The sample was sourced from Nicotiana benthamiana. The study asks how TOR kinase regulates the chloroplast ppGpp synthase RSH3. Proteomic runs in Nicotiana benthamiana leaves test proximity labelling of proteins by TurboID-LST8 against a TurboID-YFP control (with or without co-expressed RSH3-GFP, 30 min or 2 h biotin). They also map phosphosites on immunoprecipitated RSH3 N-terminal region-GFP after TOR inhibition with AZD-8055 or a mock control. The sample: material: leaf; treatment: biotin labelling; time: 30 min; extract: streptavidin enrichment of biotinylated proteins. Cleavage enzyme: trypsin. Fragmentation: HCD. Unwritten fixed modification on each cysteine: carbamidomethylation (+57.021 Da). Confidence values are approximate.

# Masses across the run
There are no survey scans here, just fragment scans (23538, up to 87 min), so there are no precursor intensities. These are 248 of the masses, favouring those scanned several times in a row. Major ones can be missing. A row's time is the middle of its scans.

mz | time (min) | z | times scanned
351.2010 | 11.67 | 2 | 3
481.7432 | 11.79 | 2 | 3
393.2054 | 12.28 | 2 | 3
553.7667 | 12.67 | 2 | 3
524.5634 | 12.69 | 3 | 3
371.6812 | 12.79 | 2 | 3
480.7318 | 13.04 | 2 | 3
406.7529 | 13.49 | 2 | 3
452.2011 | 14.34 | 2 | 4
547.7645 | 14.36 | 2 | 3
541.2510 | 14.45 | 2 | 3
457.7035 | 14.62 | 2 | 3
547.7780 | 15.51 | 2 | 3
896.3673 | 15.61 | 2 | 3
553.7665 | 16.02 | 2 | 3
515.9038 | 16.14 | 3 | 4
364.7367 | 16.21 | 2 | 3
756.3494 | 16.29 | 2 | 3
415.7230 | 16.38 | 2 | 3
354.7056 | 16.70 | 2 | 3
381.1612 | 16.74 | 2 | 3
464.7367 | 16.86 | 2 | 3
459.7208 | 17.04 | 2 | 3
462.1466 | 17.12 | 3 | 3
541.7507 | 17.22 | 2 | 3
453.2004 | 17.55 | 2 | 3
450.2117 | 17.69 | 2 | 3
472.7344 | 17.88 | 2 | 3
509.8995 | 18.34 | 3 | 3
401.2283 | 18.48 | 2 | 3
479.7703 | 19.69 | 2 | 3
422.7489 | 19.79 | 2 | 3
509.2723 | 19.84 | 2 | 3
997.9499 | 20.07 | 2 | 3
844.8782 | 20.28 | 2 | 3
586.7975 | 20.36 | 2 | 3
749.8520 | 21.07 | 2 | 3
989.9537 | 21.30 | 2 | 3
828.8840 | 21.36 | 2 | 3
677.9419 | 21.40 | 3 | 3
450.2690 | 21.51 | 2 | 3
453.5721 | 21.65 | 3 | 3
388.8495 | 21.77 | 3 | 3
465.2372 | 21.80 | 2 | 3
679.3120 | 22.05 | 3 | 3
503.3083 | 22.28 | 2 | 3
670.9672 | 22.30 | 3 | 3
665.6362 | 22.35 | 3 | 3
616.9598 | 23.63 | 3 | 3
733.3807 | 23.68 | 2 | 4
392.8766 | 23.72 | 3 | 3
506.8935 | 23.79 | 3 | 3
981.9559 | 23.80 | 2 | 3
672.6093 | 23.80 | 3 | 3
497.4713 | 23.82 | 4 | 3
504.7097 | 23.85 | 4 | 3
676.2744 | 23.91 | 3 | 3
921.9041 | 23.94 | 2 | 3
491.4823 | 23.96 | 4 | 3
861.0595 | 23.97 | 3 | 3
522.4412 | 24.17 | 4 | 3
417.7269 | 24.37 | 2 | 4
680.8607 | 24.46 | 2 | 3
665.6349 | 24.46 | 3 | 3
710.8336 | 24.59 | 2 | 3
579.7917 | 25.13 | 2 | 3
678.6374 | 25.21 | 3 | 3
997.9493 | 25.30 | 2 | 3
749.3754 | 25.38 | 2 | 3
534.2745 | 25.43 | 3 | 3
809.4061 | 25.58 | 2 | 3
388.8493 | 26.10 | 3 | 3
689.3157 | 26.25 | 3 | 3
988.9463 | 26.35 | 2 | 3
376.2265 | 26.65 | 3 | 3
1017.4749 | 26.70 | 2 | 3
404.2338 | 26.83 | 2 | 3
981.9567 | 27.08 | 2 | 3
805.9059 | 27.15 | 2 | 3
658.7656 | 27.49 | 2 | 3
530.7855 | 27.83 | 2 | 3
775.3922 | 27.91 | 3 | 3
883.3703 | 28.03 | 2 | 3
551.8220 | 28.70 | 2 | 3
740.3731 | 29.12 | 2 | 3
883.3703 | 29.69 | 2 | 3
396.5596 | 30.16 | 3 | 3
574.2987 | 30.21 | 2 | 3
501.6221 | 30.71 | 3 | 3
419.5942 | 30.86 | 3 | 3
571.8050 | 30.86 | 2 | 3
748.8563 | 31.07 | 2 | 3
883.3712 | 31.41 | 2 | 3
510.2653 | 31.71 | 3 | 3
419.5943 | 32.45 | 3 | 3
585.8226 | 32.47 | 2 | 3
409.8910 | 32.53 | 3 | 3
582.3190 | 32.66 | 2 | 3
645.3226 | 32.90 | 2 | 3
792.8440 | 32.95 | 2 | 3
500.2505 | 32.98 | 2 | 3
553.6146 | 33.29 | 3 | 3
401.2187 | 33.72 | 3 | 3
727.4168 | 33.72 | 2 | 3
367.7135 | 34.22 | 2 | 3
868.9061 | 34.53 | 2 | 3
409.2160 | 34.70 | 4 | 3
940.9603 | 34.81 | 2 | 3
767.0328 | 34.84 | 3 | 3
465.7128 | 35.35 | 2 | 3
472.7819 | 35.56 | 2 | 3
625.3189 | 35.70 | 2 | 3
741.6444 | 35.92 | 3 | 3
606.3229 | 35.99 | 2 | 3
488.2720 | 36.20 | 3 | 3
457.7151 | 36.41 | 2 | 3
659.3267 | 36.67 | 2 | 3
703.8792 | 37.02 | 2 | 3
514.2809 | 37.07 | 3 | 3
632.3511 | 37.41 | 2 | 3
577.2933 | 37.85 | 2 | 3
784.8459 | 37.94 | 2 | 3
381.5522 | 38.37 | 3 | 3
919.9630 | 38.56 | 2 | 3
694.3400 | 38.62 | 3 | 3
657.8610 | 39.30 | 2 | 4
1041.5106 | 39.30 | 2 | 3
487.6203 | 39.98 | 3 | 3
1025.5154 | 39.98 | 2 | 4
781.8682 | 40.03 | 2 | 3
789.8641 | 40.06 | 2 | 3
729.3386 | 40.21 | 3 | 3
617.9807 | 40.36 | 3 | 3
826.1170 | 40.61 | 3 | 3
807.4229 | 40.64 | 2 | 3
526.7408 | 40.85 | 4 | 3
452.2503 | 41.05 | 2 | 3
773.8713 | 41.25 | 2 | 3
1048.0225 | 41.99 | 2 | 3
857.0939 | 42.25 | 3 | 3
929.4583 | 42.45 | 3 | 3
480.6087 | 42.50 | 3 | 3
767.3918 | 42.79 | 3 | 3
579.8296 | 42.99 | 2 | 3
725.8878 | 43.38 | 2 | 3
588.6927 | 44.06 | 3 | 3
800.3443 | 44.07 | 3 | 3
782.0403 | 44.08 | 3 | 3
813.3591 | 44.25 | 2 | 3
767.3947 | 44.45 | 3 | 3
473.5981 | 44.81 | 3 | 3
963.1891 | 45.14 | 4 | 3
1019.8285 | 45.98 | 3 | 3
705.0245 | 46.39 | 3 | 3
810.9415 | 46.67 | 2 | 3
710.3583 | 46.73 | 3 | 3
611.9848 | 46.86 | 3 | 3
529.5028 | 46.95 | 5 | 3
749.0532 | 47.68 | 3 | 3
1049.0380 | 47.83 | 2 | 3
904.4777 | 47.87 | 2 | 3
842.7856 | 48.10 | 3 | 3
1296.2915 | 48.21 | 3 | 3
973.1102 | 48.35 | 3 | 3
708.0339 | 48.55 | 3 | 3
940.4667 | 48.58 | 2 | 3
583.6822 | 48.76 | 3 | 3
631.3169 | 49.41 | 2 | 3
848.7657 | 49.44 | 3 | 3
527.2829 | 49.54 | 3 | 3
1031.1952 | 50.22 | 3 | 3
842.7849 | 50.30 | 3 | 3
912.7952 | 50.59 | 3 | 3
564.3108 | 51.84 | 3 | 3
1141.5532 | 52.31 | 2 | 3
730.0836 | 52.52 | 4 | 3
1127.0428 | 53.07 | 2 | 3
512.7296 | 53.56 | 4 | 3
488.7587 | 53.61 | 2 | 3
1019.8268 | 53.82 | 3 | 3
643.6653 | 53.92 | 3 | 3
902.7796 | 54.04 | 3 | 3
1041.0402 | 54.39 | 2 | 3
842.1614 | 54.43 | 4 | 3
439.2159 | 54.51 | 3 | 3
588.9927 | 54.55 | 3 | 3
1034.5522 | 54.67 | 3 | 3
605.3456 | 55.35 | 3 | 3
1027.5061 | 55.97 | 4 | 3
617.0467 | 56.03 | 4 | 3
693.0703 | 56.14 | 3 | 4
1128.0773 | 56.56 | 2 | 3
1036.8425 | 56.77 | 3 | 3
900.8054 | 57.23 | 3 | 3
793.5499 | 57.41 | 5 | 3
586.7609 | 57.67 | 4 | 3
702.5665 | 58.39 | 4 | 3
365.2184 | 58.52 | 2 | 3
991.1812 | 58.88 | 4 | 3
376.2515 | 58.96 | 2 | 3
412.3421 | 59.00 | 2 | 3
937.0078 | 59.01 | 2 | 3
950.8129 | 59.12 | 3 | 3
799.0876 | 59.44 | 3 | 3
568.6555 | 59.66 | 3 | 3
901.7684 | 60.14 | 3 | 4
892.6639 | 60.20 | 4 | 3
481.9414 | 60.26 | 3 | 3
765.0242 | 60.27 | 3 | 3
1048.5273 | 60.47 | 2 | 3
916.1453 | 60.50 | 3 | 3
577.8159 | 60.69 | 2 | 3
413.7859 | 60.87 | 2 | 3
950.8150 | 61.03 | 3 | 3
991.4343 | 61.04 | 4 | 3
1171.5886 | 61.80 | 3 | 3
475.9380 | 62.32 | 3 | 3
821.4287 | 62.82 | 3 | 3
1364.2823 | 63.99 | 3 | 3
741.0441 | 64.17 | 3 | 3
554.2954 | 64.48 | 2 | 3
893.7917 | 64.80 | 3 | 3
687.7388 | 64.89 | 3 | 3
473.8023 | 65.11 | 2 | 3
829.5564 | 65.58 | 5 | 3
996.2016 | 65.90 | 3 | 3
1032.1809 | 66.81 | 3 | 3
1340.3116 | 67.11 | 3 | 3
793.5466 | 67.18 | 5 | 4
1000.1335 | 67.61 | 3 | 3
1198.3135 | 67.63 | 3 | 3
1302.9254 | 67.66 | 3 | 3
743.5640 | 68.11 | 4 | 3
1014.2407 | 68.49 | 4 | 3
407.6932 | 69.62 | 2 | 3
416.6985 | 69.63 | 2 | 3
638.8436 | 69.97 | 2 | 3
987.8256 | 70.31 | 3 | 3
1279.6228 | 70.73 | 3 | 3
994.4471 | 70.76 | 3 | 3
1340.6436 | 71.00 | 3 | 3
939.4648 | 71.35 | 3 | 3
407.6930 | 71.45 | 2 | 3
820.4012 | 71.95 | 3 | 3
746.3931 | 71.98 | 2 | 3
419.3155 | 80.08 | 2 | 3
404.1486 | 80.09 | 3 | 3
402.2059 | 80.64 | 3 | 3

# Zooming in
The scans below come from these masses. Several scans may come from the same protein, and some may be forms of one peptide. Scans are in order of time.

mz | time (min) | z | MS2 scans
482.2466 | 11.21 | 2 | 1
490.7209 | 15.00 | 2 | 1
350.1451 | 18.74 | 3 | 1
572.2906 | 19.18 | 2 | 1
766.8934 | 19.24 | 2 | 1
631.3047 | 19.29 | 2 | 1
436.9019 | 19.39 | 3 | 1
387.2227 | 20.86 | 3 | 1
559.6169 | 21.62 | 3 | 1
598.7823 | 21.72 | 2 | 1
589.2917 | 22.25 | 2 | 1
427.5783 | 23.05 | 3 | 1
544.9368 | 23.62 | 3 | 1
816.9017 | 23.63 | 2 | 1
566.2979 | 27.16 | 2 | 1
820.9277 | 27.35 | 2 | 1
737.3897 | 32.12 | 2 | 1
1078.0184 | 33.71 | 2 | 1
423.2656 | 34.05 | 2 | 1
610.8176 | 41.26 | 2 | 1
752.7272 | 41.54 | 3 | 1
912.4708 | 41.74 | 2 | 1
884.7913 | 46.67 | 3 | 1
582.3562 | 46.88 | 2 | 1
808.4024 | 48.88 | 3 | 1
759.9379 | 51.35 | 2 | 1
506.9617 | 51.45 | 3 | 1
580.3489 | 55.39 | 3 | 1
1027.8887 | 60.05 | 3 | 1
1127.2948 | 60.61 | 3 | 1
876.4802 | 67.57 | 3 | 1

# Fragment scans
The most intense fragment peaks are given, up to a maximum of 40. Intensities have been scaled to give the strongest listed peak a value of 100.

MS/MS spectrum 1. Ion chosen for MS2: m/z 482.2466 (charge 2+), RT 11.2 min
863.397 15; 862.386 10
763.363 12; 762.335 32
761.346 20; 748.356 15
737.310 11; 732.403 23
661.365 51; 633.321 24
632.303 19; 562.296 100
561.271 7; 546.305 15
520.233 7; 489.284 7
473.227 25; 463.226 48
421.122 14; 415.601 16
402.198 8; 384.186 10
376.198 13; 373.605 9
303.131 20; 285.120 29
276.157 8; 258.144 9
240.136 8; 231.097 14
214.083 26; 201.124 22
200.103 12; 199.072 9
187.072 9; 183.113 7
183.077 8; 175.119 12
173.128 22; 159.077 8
Peaks accounted for: y1 (175.12) | y4 (376.20) | y5 (463.23) | y6 (562.30) | y7 (661.37) | y8 (732.40) | b4 (303.13) | b5 (402.20) | b3-H2O (214.08) | b4-H2O (285.12) | b5-H2O (384.19) | int. SA (159.08) | int. SAV-H2O (240.14) | int. SAV (258.14)
Assignment: SGSAVVSGGSR 99%
Protein: Keratin, type II cytoskeletal 2 epidermal (KRT2, P35908, Homo sapiens) (or a close relative), a common contaminant

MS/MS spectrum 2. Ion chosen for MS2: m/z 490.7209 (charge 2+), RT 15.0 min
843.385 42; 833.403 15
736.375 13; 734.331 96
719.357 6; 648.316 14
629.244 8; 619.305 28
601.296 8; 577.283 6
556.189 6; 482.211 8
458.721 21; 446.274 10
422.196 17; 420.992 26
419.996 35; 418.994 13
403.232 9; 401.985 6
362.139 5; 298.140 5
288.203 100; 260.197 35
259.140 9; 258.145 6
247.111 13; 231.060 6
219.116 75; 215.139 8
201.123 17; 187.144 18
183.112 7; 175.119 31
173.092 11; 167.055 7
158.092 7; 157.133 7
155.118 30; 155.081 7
Peaks accounted for: y1 (175.12) | y2 (288.20) | y3 (403.23) | y5 (619.31) | y6 (734.33) | y7 (833.40) | b2 (247.11) | b3 (362.14) | y1-NH3 (158.09) | y5-H2O (601.30) | b2-CH4SO (183.11) | b3-CH4SO (298.14) | b6-CH4SO (629.24) | a2 (219.12) | precursor-CH4SO²⁺ (458.72) | precursor-NH3²⁺ (482.21)
Assignment: M(+15.99)VDESDLR 99%
Protein: Geranylgeranyl diphosphate reductase, chloroplastic (CHLP, Q9ZS34, Nicotiana tabacum)

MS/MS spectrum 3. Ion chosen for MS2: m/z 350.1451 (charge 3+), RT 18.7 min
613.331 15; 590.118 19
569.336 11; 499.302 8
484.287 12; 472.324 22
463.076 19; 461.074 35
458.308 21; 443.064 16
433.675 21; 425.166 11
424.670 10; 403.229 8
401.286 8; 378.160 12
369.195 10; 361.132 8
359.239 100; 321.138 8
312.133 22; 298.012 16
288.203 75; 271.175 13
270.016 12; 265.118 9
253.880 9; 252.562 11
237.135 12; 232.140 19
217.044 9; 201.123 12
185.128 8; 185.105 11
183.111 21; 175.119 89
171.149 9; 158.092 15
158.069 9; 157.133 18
Peaks accounted for: nothing assigned
Assignment: unidentified

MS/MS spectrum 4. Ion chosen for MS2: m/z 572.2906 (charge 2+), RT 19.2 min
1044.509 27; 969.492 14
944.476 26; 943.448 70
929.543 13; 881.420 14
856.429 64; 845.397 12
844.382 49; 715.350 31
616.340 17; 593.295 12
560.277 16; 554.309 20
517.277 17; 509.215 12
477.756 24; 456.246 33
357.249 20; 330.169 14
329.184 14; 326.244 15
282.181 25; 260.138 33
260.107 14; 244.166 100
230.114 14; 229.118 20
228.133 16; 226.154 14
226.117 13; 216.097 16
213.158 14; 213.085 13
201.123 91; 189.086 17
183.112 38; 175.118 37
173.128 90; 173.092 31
Peaks accounted for: y2 (244.17) | y4 (456.25) | y6 (715.35) | y7 (844.38) | y8 (943.45) | y9 (1044.51) | b2 (201.12) | b5 (560.28) | y2-H2O (226.15) | b2-H2O (183.11) | b3-H2O (282.18) | a2 (173.13) | int. PD (213.09) | int. QP (226.12) | int. VE (229.12) | int. MQ (260.11) | int. TVE (330.17)
Assignment: VTVEMQPDPK 99%
Protein: Presequence protease 1, chloroplastic/mitochondrial-like (LOC104212641, A0A1U7V1K6, Nicotiana sylvestris)

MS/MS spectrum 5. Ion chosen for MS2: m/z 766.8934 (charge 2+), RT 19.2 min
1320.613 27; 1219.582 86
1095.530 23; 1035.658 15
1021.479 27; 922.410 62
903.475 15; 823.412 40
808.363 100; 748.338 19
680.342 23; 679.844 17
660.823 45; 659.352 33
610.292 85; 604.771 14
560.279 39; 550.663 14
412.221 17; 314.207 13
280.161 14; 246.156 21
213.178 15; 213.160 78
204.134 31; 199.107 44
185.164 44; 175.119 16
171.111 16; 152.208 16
Peaks accounted for: nothing assigned
Assignment: not identified

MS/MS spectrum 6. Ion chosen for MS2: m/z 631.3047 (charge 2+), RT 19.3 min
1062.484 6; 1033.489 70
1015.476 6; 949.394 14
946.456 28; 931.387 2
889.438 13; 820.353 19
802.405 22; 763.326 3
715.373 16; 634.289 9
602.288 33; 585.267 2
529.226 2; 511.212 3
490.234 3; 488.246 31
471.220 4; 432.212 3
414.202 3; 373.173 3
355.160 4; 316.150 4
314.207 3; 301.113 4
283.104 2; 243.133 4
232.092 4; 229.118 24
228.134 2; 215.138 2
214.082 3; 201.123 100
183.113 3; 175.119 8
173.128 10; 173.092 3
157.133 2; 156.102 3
Peaks accounted for: y1 (175.12) | y4 (488.25) | y5 (602.29) | y6 (715.37) | y7 (802.41) | y8 (889.44) | y9 (946.46) | y10 (1033.49) | b2 (229.12) | b3 (316.15) | b4 (373.17) | y4-NH3 (471.22) | y5-NH3 (585.27) | y10-H2O (1015.48) | b4-H2O (355.16) | b6-H2O (529.23) | a2 (201.12) | int. SGS-H2O (214.08) | int. IN (228.13) | int. SGS (232.09)
Assignment: DISGSSINPSER 99%
Protein: Vacuolar proton pump subunit B (LOC107805728, A0A1S4B8V7, Nicotiana tabacum)
Likely also present: SLLEGEGSSGGGGR/2 at m/z 631.80, with b3 (314.21) | y6 (490.23) | y8 (634.29) | y10 (820.35) | y11 (949.39) | y12 (1062.48)

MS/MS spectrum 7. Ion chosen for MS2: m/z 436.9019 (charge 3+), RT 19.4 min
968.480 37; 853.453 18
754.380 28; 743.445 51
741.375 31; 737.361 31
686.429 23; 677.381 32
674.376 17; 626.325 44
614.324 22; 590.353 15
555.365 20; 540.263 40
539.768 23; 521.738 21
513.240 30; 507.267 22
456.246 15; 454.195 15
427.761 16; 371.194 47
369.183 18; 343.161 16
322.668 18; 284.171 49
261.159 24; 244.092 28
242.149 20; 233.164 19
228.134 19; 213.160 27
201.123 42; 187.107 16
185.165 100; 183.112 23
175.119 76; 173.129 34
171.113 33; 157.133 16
Peaks accounted for: y2 (284.17) | y4 (513.24) | y5 (626.33) | y6 (754.38) | y7 (853.45) | y8 (968.48) | b2 (213.16) | b4 (456.25) | y6-NH3 (737.36) | y6-NH3²⁺ (369.18) | y9-H2O²⁺ (539.77) | y9-NH3²⁺ (540.26) | a2 (185.17) | int. QDV (343.16)
Assignment: VLQDVQLNDHK 99%
Protein: Presequence protease 1, chloroplastic/mitochondrial-like (LOC104212641, A0A1U7V1K6, Nicotiana sylvestris)

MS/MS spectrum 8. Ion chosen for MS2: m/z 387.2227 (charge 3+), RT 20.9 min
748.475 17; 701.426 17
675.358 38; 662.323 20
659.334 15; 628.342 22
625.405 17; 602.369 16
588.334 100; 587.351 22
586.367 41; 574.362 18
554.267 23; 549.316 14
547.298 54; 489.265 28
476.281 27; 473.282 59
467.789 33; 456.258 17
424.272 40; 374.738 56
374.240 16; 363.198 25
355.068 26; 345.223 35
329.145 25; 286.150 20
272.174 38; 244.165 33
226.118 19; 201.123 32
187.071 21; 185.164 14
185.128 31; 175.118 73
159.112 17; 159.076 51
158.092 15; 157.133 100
Peaks accounted for: y1 (175.12) | y3 (363.20) | y4 (476.28) | b4²⁺ (286.15) | y1-NH3 (158.09) | b4-NH3 (554.27)
Assignment: RREEILSTR 90%
Protein: Presequence protease 1, chloroplastic/mitochondrial-like (LOC104212641, A0A1U7V1K6, Nicotiana sylvestris)

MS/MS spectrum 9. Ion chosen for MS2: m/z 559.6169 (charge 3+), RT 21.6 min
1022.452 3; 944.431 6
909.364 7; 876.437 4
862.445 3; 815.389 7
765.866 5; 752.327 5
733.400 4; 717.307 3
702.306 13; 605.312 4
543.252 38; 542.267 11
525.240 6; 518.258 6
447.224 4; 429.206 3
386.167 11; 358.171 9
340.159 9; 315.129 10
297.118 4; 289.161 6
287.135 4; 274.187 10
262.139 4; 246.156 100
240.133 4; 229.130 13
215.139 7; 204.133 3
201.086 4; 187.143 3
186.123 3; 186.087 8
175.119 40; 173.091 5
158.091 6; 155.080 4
Peaks accounted for: y2 (262.14) | y5 (605.31) | y6 (733.40) | y7 (862.45) | b3²⁺ (158.09) | b5²⁺ (287.14) | b6 (702.31) | b7 (815.39) | b8 (944.43) | b13²⁺ (765.87)
Assignment: ASREEEIEKETLDK 90%
Protein: Presequence protease 1, chloroplastic/mitochondrial-like (LOC104212641, A0A1U7V1K6, Nicotiana sylvestris)

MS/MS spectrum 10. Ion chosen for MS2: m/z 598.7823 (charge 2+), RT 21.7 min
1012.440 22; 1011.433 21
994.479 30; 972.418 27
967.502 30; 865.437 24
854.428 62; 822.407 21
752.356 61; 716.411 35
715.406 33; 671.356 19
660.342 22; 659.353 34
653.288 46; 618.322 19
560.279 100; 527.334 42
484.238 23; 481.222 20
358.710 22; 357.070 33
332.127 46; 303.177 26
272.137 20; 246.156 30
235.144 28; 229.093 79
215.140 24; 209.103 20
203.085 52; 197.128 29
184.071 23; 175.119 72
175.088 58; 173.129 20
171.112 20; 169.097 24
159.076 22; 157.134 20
Peaks accounted for: y5 (653.29) | y6 (752.36) | y7 (865.44) | y8 (994.48) | b2 (203.09) | b3 (332.13) | a2 (175.09)
Assignment: AMEIVYNNDK 65%
Protein: Carbamoyl phosphate synthase arginine-specific large chain, chloroplastic (LOC104211166, A0A1U7V9H6, Nicotiana sylvestris), if the peptide is right

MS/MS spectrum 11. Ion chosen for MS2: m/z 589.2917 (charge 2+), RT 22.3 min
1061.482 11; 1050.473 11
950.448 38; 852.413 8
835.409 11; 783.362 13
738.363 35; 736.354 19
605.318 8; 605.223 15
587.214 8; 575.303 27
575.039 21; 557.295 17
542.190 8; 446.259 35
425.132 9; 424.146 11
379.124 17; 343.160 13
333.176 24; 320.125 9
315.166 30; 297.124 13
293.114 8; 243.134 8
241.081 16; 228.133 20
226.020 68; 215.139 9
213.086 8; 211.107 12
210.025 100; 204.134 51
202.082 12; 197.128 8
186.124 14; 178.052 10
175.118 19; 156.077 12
Peaks accounted for: y5 (605.32) | y6 (736.35) | y8 (950.45) | b2 (228.13) | b3 (343.16) | y9-NH3 (1061.48) | b2-NH3 (211.11) | a3 (315.17)
Assignment: VQDVMETVEK 90%
Protein: diaminopimelate decarboxylase (LOC104226168, A0A1U7WQ51, Nicotiana sylvestris)

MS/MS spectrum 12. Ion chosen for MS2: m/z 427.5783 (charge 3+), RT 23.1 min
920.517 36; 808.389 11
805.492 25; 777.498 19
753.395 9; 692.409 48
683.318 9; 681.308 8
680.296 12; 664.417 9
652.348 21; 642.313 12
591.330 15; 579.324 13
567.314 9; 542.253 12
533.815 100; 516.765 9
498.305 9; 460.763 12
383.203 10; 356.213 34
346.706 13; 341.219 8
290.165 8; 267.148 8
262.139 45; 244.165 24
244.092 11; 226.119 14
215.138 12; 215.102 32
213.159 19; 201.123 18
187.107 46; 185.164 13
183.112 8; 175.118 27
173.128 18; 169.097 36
Peaks accounted for: y2 (262.14) | y9²⁺ (533.82) | y9³⁺ (356.21) | y10²⁺ (591.33) | b2 (215.10) | a2 (187.11) | int. PER (383.20) | int. PERPV (579.32) | int. PERPVL (692.41)
Assignment: VDPERPVLIDK 90%
Protein: Carbamoyl phosphate synthase arginine-specific large chain, chloroplastic (LOC104211166, A0A1U7V9H6, Nicotiana sylvestris)

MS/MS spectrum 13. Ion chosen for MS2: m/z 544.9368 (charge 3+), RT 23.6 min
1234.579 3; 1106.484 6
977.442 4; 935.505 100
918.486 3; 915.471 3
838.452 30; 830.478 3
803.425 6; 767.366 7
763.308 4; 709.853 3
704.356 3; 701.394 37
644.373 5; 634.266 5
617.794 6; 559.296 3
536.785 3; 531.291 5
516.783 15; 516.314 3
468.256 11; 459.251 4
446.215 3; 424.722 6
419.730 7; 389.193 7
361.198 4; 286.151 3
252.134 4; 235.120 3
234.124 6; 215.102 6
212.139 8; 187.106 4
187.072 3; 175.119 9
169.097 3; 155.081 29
Peaks accounted for: y5 (634.27) | y6 (763.31) | y8 (977.44) | y9 (1106.48) | y10 (1234.58) | y10²⁺ (617.79) | y12²⁺ (709.85) | y13²⁺ (767.37) | b2 (215.10) | a2 (187.11)
Assignment: VDAIKETLENDEEK 90%
Protein: Chaperonin 60 subunit beta 2, chloroplastic (LOC104237729, A0A1U7XDU4, Nicotiana sylvestris)

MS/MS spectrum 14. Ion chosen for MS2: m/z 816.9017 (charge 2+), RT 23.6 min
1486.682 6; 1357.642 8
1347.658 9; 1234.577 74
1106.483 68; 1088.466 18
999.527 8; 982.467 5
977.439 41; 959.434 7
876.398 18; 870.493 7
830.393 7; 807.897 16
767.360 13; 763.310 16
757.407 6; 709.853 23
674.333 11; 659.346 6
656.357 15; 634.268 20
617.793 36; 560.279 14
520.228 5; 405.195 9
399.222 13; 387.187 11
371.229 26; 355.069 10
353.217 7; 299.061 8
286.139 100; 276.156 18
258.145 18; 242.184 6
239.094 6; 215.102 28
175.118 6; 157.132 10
The same neutral mass as scan 13, in a different charge state and at about the same time. The peaks in common include that scan's y5, y6, y8, y9, y10, y10²⁺, y12²⁺ and y13²⁺.
Peaks accounted for: y2 (276.16) | y3 (405.20) | y4 (520.23) | y5 (634.27) | y6 (763.31) | y7 (876.40) | y8 (977.44) | y9 (1106.48) | y10 (1234.58) | y10²⁺ (617.79) | y11 (1347.66) | y11²⁺ (674.33) | y12²⁺ (709.85) | y13²⁺ (767.36) | b2 (215.10) | b3 (286.14) | b4 (399.22) | b6 (656.36) | b7 (757.41) | b8 (870.49) | b9 (999.53) | b12 (1357.64) | b13 (1486.68) | y3-H2O (387.19) | y8-H2O (959.43) | y9-H2O (1088.47) | a3 (258.15) | a4 (371.23) | precursor-H2O²⁺ (807.90) | int. IK (242.18)
Assignment: VDAIKETLENDEEK 99%
Protein: Chaperonin 60 subunit beta 2, chloroplastic (LOC104237729, A0A1U7XDU4, Nicotiana sylvestris)

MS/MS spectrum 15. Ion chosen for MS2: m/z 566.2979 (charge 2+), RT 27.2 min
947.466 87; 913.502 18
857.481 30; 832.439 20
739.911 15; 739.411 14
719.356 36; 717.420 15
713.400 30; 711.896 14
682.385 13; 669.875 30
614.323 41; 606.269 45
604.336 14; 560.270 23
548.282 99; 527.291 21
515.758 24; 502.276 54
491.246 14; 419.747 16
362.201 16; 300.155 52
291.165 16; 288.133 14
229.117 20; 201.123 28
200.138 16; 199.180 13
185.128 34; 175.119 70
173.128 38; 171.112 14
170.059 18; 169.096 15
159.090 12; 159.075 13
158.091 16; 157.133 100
Peaks accounted for: y3 (291.17) | y4 (362.20) | y5 (491.25) | y6 (606.27) | y7 (719.36) | y8 (832.44) | y9 (947.47) | b2 (185.13) | b3 (300.16) | a2 (157.13)
Assignment: AIDLIDEAGSK 99%
Protein: Chaperone protein ClpD, chloroplastic isoform X1 (LOC104239326, A0A1U7Y0F0, Nicotiana sylvestris)

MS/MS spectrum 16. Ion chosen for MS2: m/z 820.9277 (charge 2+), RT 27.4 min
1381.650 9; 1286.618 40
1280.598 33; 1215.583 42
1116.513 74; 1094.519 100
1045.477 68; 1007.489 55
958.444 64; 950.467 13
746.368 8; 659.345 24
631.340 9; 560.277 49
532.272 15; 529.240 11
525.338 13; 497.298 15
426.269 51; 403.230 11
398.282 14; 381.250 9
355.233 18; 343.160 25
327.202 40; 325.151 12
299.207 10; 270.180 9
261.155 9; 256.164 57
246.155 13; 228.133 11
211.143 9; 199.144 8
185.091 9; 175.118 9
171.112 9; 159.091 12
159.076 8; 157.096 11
Peaks accounted for: y2 (261.16) | y4 (403.23) | y5 (532.27) | y6 (631.34) | y7 (746.37) | y9 (958.44) | y10 (1045.48) | y11 (1116.51) | y12 (1215.58) | y13 (1286.62) | b2 (157.10) | b3 (256.16) | b4 (355.23) | b5 (426.27) | b6 (525.34) | int. AS (159.08) | int. VA (171.11) | int. SP (185.09) | int. VV (199.14) | int. VVA (270.18)
Assignment: GVVVAVASPDDVEAANK 99%
Protein: Presequence protease 1, chloroplastic/mitochondrial-like (LOC104212641, A0A1U7V1K6, Nicotiana sylvestris)

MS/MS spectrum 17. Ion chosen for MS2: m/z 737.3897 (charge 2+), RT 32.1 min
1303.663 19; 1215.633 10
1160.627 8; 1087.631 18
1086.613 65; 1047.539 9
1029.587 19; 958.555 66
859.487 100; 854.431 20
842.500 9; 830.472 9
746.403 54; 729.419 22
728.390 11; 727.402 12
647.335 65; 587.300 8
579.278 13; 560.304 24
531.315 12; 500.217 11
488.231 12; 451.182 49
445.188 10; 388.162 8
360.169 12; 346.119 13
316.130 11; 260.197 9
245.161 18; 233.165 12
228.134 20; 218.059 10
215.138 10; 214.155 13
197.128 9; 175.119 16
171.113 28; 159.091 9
Peaks accounted for: y2 (260.20) | y5 (560.30) | y6 (647.34) | y7 (746.40) | y8 (859.49) | y9 (958.56) | y10 (1029.59) | y11 (1086.61) | y13 (1303.66) | b2 (171.11) | b3 (228.13) | b4 (388.16) | b5 (445.19) | a4 (360.17) | int. GC (218.06) | int. GCGA (346.12)
Assignment: GLGCGAVLVSGNELK 99%
Protein: diaminopimelate decarboxylase (LOC104226168, A0A1U7WQ51, Nicotiana sylvestris)

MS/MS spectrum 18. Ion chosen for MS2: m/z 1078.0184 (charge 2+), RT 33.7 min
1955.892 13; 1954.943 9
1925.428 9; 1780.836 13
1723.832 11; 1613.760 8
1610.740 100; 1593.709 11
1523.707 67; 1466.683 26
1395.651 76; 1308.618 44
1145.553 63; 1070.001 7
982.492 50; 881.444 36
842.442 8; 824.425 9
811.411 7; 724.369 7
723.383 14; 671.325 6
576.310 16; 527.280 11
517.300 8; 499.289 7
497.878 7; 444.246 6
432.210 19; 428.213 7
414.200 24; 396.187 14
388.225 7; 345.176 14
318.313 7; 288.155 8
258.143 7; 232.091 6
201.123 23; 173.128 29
Peaks accounted for: y3 (388.23) | y5 (576.31) | y6 (723.38) | y7 (824.43) | y8 (881.44) | y9 (982.49) | y10 (1145.55) | y11 (1308.62) | y12 (1395.65) | y13 (1466.68) | y14 (1523.71) | y15 (1610.74) | y16 (1723.83) | y17 (1780.84) | b2 (201.12) | b3 (288.16) | b5 (432.21) | y15-NH3 (1593.71) | b5-H2O (414.20) | b6-H2O (527.28) | a2 (173.13) | int. SSG (232.09) | int. SGI (258.14) | int. SSGI (345.18)
Assignment: TVSSGISGASYYTGTFSTVNR 99%
Protein: Photosystem II stability/assembly factor (LOC104218441, A0A1U7VZ06, Nicotiana sylvestris)

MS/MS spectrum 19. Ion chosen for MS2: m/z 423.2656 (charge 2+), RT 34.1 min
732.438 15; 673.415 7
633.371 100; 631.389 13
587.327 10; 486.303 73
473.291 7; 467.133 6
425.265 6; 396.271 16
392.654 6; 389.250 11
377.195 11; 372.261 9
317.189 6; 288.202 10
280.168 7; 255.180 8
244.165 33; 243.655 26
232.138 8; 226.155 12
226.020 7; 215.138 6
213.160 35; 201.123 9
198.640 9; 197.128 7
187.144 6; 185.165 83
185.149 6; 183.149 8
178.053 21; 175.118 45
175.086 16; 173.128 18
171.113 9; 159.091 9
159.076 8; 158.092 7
Peaks accounted for: y1 (175.12) | y2 (288.20) | y3 (389.25) | y4 (486.30) | y4²⁺ (243.66) | y5 (633.37) | y5²⁺ (317.19) | y6 (732.44) | b2 (213.16) | y1-NH3 (158.09) | a2 (185.17) | int. TL-CO (187.14) | int. TL-H2O (197.13) | int. TL (215.14)
Assignment: LVFPTLR 99%
Protein: Topless-related protein 3-like isoform X1 (LOC104218047, A0A1U7VWG1, Nicotiana sylvestris)

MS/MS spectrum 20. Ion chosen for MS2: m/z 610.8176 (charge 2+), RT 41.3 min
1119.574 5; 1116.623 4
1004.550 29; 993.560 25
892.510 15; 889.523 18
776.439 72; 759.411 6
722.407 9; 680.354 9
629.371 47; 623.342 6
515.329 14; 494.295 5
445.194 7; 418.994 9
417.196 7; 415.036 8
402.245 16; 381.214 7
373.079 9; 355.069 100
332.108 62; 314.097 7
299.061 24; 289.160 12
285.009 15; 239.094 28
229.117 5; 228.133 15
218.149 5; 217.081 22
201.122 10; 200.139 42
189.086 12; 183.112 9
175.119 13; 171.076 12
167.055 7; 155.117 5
Peaks accounted for: y1 (175.12) | y2 (289.16) | y3 (402.25) | y4 (515.33) | y5 (629.37) | y6 (776.44) | y7 (889.52) | y8 (1004.55) | y9 (1119.57) | b2 (217.08) | b3 (332.11) | b4 (445.19) | y6-NH3 (759.41) | b3-H2O (314.10) | a2 (189.09) | a4 (417.20) | int. NL-CO (200.14) | int. DL-CO (201.12) | int. NL (228.13) | int. DL (229.12)
Assignment: TDDLFNLINR 99%
Protein: Presequence protease 1, chloroplastic/mitochondrial-like (LOC104212641, A0A1U7V1K6, Nicotiana sylvestris)

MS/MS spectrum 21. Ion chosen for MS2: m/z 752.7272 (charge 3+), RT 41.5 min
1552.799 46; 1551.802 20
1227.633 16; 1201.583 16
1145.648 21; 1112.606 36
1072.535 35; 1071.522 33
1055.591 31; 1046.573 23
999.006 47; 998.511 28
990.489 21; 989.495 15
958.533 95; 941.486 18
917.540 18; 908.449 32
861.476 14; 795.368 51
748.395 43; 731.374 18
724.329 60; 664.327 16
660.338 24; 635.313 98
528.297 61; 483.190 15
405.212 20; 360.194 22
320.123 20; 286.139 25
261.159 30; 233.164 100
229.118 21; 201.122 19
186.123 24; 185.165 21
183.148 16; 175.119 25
Peaks accounted for: y1 (175.12) | y5 (635.31) | y6 (748.40) | y7 (861.48) | y8 (958.53) | y9 (1055.59) | y9²⁺ (528.30) | y10 (1112.61) | y11 (1227.63) | y14 (1552.80) | y18²⁺ (941.49) | y19²⁺ (998.51) | b2 (261.16) | b12 (1201.58) | y6-NH3 (731.37) | y19-H2O²⁺ (989.50) | a2 (233.16) | int. GK (186.12) | int. ID-CO (201.12) | int. ID (229.12) | y19²⁺ 13C (999.01)
Assignment: IFNGSGKPIDN(+0.98)GPPILPEAYR 98%
Protein: Vacuolar proton pump subunit B (LOC107805728, A0A1S4B8V7, Nicotiana tabacum)

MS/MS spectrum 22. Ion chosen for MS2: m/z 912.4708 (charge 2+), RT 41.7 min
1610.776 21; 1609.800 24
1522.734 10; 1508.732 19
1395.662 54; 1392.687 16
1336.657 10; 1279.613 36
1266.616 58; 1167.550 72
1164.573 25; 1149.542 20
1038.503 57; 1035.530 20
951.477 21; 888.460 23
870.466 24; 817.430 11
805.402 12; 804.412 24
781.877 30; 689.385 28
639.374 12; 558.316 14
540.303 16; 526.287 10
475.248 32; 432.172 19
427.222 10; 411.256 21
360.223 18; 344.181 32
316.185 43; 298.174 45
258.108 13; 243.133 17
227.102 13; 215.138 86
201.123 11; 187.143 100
Peaks accounted for: y3 (360.22) | y4 (475.25) | y6 (689.39) | y7 (804.41) | y8 (951.48) | y9 (1038.50) | y10 (1167.55) | y11 (1266.62) | y12 (1395.66) | y13 (1508.73) | y14 (1609.80) | y14²⁺ (805.40) | b2 (215.14) | b3 (316.19) | b5 (558.32) | y10-H2O (1149.54) | b3-H2O (298.17) | b4-H2O (411.26) | b5-H2O (540.30) | b6-H2O (639.37) | a2 (187.14) | int. LE (243.13) | int. TLE (344.18)
Assignment: TITLEVESFDTIDNVK 75%

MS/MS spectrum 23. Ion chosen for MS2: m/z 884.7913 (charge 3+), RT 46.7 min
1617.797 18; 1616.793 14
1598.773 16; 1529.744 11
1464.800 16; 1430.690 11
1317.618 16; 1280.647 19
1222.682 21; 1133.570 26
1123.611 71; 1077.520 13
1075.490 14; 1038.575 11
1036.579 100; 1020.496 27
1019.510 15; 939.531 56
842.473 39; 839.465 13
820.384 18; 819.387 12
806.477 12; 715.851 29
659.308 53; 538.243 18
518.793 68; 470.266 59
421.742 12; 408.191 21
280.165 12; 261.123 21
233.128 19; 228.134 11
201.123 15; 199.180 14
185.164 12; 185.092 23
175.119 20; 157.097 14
Peaks accounted for: y1 (175.12) | y8 (842.47) | y8²⁺ (421.74) | y9 (939.53) | y9²⁺ (470.27) | y10 (1036.58) | y10²⁺ (518.79) | y11 (1123.61) | y12 (1222.68) | y14 (1464.80) | b2 (185.09) | b9 (1075.49) | b9²⁺ (538.24) | b11 (1317.62) | b11²⁺ (659.31) | b12 (1430.69) | b12²⁺ (715.85) | b13 (1529.74) | b14 (1616.79) | b3-H2O (280.17) | b14-H2O (1598.77) | a2 (157.10) | int. SL (201.12) | b14 13C (1617.80)
Assignment: PSLYDAYQHIELVSPPPAEAVISR 90%
Protein: diaminopimelate decarboxylase (LOC104226168, A0A1U7WQ51, Nicotiana sylvestris)

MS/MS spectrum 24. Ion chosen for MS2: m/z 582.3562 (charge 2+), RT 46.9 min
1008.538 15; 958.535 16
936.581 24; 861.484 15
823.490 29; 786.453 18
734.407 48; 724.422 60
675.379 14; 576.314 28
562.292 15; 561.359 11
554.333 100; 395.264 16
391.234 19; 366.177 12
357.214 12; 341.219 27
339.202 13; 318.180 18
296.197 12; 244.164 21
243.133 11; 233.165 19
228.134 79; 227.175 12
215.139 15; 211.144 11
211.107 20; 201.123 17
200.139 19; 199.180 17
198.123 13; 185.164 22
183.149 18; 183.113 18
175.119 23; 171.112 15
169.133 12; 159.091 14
Peaks accounted for: y5 (561.36) | y6 (724.42) | y7 (823.49) | y8 (936.58) | b2 (228.13) | b3 (341.22) | b2-NH3 (211.11) | a2 (200.14)
Assignment: LNLVYTLLSK 90%
Protein: glutamate--tRNA ligase (LOC104240944, A0A1U7XT83, Nicotiana sylvestris)

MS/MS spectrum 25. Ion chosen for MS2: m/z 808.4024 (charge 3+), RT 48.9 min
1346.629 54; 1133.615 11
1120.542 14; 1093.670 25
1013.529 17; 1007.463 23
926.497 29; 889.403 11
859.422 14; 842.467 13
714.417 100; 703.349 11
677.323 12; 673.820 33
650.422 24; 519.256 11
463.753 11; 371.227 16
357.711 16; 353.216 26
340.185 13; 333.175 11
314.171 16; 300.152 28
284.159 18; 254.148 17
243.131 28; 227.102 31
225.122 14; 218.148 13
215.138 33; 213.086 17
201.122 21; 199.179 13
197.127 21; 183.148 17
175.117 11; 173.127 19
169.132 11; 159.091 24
Peaks accounted for: y2 (218.15) | y3 (333.18) | y4 (519.26) | y8 (1007.46) | y9 (1120.54) | y11 (1346.63) | y11²⁺ (673.82) | b6 (677.32) | y2-NH3 (201.12) | b8-H2O (859.42) | int. PEL (340.19) | immonium W (159.09)
Assignment: GSQQYISLTVPELTQQMWDAK 90%
Protein: a variant or close relative of Tubulin beta chain (LOC104240750, A0A1U7XPH3, Nicotiana sylvestris)

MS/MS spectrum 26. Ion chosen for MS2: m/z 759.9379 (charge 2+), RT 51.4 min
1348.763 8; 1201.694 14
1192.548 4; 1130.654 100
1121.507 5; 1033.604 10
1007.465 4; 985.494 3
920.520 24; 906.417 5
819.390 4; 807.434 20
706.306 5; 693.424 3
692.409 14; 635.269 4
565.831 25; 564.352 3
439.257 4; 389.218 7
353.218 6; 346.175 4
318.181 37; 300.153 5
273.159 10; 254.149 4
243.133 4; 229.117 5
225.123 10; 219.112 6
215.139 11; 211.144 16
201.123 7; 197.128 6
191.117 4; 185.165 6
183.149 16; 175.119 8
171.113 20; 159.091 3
Peaks accounted for: y1 (175.12) | y4 (564.35) | y5 (692.41) | y6 (807.43) | y7 (920.52) | y8 (1033.60) | y9 (1130.65) | y9²⁺ (565.83) | y10 (1201.69) | y11 (1348.76) | b2 (171.11) | b3 (318.18) | b4 (389.22) | int. PL-CO (183.15) | int. FA-CO (191.12) | int. ID-CO (201.12) | int. PL (211.14) | int. FA (219.11) | int. ID (229.12) | int. PLID (439.26)
Assignment: AVFAPLIDQYILR 99%
Protein: Presequence protease 1, chloroplastic/mitochondrial-like (LOC104212641, A0A1U7V1K6, Nicotiana sylvestris)
Likely also present: ELGVPIVM(+15.99)HDYLTGGFTANTSLAHYCR/4 at m/z 760.37, with b2 (243.13) | b3 (300.15) | y4 (635.27) | y5 (706.31) | y6 (819.39) | y10 (1192.55)

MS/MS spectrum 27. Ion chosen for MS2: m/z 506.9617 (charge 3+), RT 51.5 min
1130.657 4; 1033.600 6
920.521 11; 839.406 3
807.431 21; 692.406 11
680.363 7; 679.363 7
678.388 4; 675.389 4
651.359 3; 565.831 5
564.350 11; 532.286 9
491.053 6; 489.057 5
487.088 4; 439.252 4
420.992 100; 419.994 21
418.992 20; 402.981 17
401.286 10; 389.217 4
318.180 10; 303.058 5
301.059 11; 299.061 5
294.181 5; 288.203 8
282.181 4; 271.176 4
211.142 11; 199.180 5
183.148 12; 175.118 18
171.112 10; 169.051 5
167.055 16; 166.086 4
The same neutral mass as scan 26, at another charge and at about the same time. The peaks in common include that scan's y1, y4, y5, y6, y7, y8, y9 and y9²⁺.
Peaks accounted for: y1 (175.12) | y2 (288.20) | y3 (401.29) | y4 (564.35) | y5 (692.41) | y6 (807.43) | y7 (920.52) | y8 (1033.60) | y9 (1130.66) | y9²⁺ (565.83) | b2 (171.11) | b3 (318.18) | b4 (389.22) | y2-NH3 (271.18) | int. APL (282.18) | int. PLID (439.25)
Assignment: AVFAPLIDQYILR 99%
Protein: Presequence protease 1, chloroplastic/mitochondrial-like (LOC104212641, A0A1U7V1K6, Nicotiana sylvestris)

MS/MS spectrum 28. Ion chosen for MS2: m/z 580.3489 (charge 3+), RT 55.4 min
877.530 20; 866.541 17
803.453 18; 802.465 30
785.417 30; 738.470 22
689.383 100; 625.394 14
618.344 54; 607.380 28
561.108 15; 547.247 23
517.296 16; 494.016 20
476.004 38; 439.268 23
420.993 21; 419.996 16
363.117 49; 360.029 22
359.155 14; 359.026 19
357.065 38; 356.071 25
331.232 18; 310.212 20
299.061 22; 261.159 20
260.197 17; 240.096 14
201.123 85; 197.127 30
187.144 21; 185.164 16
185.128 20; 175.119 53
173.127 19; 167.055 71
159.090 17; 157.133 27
Peaks accounted for: y2 (260.20) | y3 (331.23) | y5 (517.30) | y6 (618.34) | y7 (689.38) | y8 (802.47) | b3 (310.21) | b6 (625.39) | b7 (738.47) | b9 (866.54) | b6-H2O (607.38) | int. ATAD (359.16)
Assignment: IPVITTIAGALATADAIK 99%
Protein: Carbamoyl phosphate synthase arginine-specific large chain, chloroplastic (LOC104211166, A0A1U7V9H6, Nicotiana sylvestris)

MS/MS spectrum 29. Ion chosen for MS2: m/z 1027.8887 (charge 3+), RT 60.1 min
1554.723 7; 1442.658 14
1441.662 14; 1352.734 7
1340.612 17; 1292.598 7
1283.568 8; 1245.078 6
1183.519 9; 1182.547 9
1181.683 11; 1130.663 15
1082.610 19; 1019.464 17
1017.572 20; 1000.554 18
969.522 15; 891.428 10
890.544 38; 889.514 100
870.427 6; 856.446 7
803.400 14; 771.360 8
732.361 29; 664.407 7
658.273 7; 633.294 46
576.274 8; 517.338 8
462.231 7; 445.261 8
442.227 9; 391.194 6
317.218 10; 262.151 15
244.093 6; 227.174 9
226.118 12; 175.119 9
Peaks accounted for: y3 (317.22) | y5 (517.34) | y6 (664.41) | y8 (889.51) | y8²⁺ (445.26) | y9 (1017.57) | y10 (1130.66) | y19²⁺ (1000.55) | b2 (227.17) | b10 (969.52) | b11 (1082.61) | b12 (1181.68) | b15 (1352.73) | int. QP (226.12) | int. GDA (244.09)
Assignment: ILLESGLGDAIVGGGIEDELLQPQFSIGLK 90%
Protein: Presequence protease 1, chloroplastic/mitochondrial-like (LOC104212641, A0A1U7V1K6, Nicotiana sylvestris)

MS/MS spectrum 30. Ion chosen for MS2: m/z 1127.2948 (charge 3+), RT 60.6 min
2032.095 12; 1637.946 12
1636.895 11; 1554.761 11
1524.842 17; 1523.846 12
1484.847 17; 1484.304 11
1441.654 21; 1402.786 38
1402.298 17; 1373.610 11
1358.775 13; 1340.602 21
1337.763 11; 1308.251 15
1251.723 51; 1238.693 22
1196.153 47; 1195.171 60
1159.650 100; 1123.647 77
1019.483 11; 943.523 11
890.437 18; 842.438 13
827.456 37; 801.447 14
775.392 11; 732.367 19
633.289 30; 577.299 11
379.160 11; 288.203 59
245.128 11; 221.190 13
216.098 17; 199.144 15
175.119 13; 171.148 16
Peaks accounted for: y1 (175.12) | y2 (288.20) | y7 (827.46) | y10 (1123.65) | y11 (1238.69) | y12 (1337.76) | y14 (1523.85) | y23²⁺ (1195.17) | y24²⁺ (1251.72) | y25²⁺ (1308.25) | y26²⁺ (1358.78) | y27²⁺ (1402.30) | b2 (199.14) | b5 (577.30) | b11 (1159.65) | a2 (171.15) | int. SQ (216.10) | int. SQY (379.16) | y14 13C (1524.84)
Assignment: VVSQYSTLLAPLAVDSVLSVVDPAKPEVVDLR 85%

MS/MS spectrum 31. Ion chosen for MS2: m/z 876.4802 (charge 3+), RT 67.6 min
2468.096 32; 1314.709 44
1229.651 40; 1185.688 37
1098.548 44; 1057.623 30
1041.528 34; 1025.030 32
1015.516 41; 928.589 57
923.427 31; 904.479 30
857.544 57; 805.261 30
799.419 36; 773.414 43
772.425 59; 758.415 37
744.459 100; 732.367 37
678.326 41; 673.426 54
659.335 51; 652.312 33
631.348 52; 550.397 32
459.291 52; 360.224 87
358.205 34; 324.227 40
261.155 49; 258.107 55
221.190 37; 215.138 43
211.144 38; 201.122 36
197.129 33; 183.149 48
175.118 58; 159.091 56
Peaks accounted for: y2 (261.16) | y3 (360.22) | y4 (459.29) | y6 (673.43) | y7 (744.46) | y8 (857.54) | y9 (928.59) | y10 (1057.62) | y11 (1185.69) | y12 (1314.71) | b6 (659.34) | b7 (772.43) | a6 (631.35) | int. PIL (324.23) | int. PILII (550.40)
Assignment: N(+0.98)GYPILIIAEDIEQEALATLVVNK 85%
Protein: Chaperonin 60 subunit beta 2, chloroplastic (LOC104237729, A0A1U7XDU4, Nicotiana sylvestris)

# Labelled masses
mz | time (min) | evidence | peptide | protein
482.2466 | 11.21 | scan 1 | SGSAVVSGGSR | KRT2 of Homo sapiens (or a close relative), a contaminant
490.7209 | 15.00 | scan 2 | M(+15.99)VDESDLR | CHLP
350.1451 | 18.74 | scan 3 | no label | -
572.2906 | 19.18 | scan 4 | VTVEMQPDPK | Presequence protease 1, chloroplastic/mitochondrial-like (A0A1U7V1K6)
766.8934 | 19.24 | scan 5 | no label | -
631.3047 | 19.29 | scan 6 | DISGSSINPSER | Vacuolar proton pump subunit B (A0A1S4B8V7)
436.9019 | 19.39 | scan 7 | VLQDVQLNDHK | Presequence protease 1, chloroplastic/mitochondrial-like (A0A1U7V1K6)
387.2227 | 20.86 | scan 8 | RREEILSTR | Presequence protease 1, chloroplastic/mitochondrial-like (A0A1U7V1K6)
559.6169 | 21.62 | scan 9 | ASREEEIEKETLDK | Presequence protease 1, chloroplastic/mitochondrial-like (A0A1U7V1K6)
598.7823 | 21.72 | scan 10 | AMEIVYNNDK (uncertain) | Carbamoyl phosphate synthase arginine-specific large chain, chloroplastic (A0A1U7V9H6), if the peptide is right
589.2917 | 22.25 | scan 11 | VQDVMETVEK | diaminopimelate decarboxylase (A0A1U7WQ51)
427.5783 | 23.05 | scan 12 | VDPERPVLIDK | Carbamoyl phosphate synthase arginine-specific large chain, chloroplastic (A0A1U7V9H6)
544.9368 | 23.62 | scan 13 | VDAIKETLENDEEK | Chaperonin 60 subunit beta 2, chloroplastic (A0A1U7XDU4)
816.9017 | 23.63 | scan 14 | VDAIKETLENDEEK | Chaperonin 60 subunit beta 2, chloroplastic (A0A1U7XDU4)
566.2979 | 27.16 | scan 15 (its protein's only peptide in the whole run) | AIDLIDEAGSK | Chaperone protein ClpD, chloroplastic isoform X1 (A0A1U7Y0F0) (rests on one peptide)
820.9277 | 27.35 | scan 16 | GVVVAVASPDDVEAANK | Presequence protease 1, chloroplastic/mitochondrial-like (A0A1U7V1K6)
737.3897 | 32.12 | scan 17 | GLGCGAVLVSGNELK | diaminopimelate decarboxylase (A0A1U7WQ51)
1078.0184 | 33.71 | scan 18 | TVSSGISGASYYTGTFSTVNR | Photosystem II stability/assembly factor (A0A1U7VZ06)
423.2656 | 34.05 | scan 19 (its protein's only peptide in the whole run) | LVFPTLR | Topless-related protein 3-like isoform X1 (A0A1U7VWG1) (rests on one peptide)
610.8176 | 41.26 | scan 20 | TDDLFNLINR | Presequence protease 1, chloroplastic/mitochondrial-like (A0A1U7V1K6)
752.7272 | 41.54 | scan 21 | IFNGSGKPIDN(+0.98)GPPILPEAYR | Vacuolar proton pump subunit B (A0A1S4B8V7)
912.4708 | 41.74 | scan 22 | TITLEVESFDTIDNVK (uncertain) | -
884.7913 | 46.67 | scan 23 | PSLYDAYQHIELVSPPPAEAVISR | diaminopimelate decarboxylase (A0A1U7WQ51)
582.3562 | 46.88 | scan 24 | LNLVYTLLSK | glutamate--tRNA ligase (A0A1U7XT83)
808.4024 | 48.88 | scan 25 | GSQQYISLTVPELTQQMWDAK | a variant or close relative of Tubulin beta chain (A0A1U7XPH3)
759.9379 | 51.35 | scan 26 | AVFAPLIDQYILR | Presequence protease 1, chloroplastic/mitochondrial-like (A0A1U7V1K6)
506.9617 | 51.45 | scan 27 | AVFAPLIDQYILR | Presequence protease 1, chloroplastic/mitochondrial-like (A0A1U7V1K6)
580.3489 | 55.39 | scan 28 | IPVITTIAGALATADAIK | Carbamoyl phosphate synthase arginine-specific large chain, chloroplastic (A0A1U7V9H6)
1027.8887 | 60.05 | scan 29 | ILLESGLGDAIVGGGIEDELLQPQFSIGLK | Presequence protease 1, chloroplastic/mitochondrial-like (A0A1U7V1K6)
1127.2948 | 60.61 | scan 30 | VVSQYSTLLAPLAVDSVLSVVDPAKPEVVDLR | -
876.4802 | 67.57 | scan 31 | N(+0.98)GYPILIIAEDIEQEALATLVVNK | Chaperonin 60 subunit beta 2, chloroplastic (A0A1U7XDU4)

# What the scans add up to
- Scans 4, 7, 8, 9, 16, 20, 26, 27 and 29: 8 peptides of Presequence protease 1, chloroplastic/mitochondrial-like (LOC104212641, A0A1U7V1K6, Nicotiana sylvestris). These scans cover residues 414-443, 537-549, 554-563, 565-578, 732-752, 1018-1026 and 1044-1060 of its 1072 residues.
- Scans 6 and 21: 2 peptides of Vacuolar proton pump subunit B (LOC107805728, A0A1S4B8V7, Nicotiana tabacum). These scans cover residues 105-137 of its 488 residues.
- Scans 11, 17 and 23: 3 peptides of diaminopimelate decarboxylase (LOC104226168, A0A1U7WQ51, Nicotiana sylvestris). These scans cover residues 78-87, 134-148 and 376-399 of its 480 residues.
- Scans 12 and 28: 2 peptides of Carbamoyl phosphate synthase arginine-specific large chain, chloroplastic (LOC104211166, A0A1U7V9H6, Nicotiana sylvestris). These scans cover residues 847-857 and 1144-1161 of its 1198 residues. Scan 10 may belong here too.
- Scans 13, 14 and 31: 2 peptides of Chaperonin 60 subunit beta 2, chloroplastic (LOC104237729, A0A1U7XDU4, Nicotiana sylvestris). These scans cover residues 296-319 and 479-492 of its 599 residues.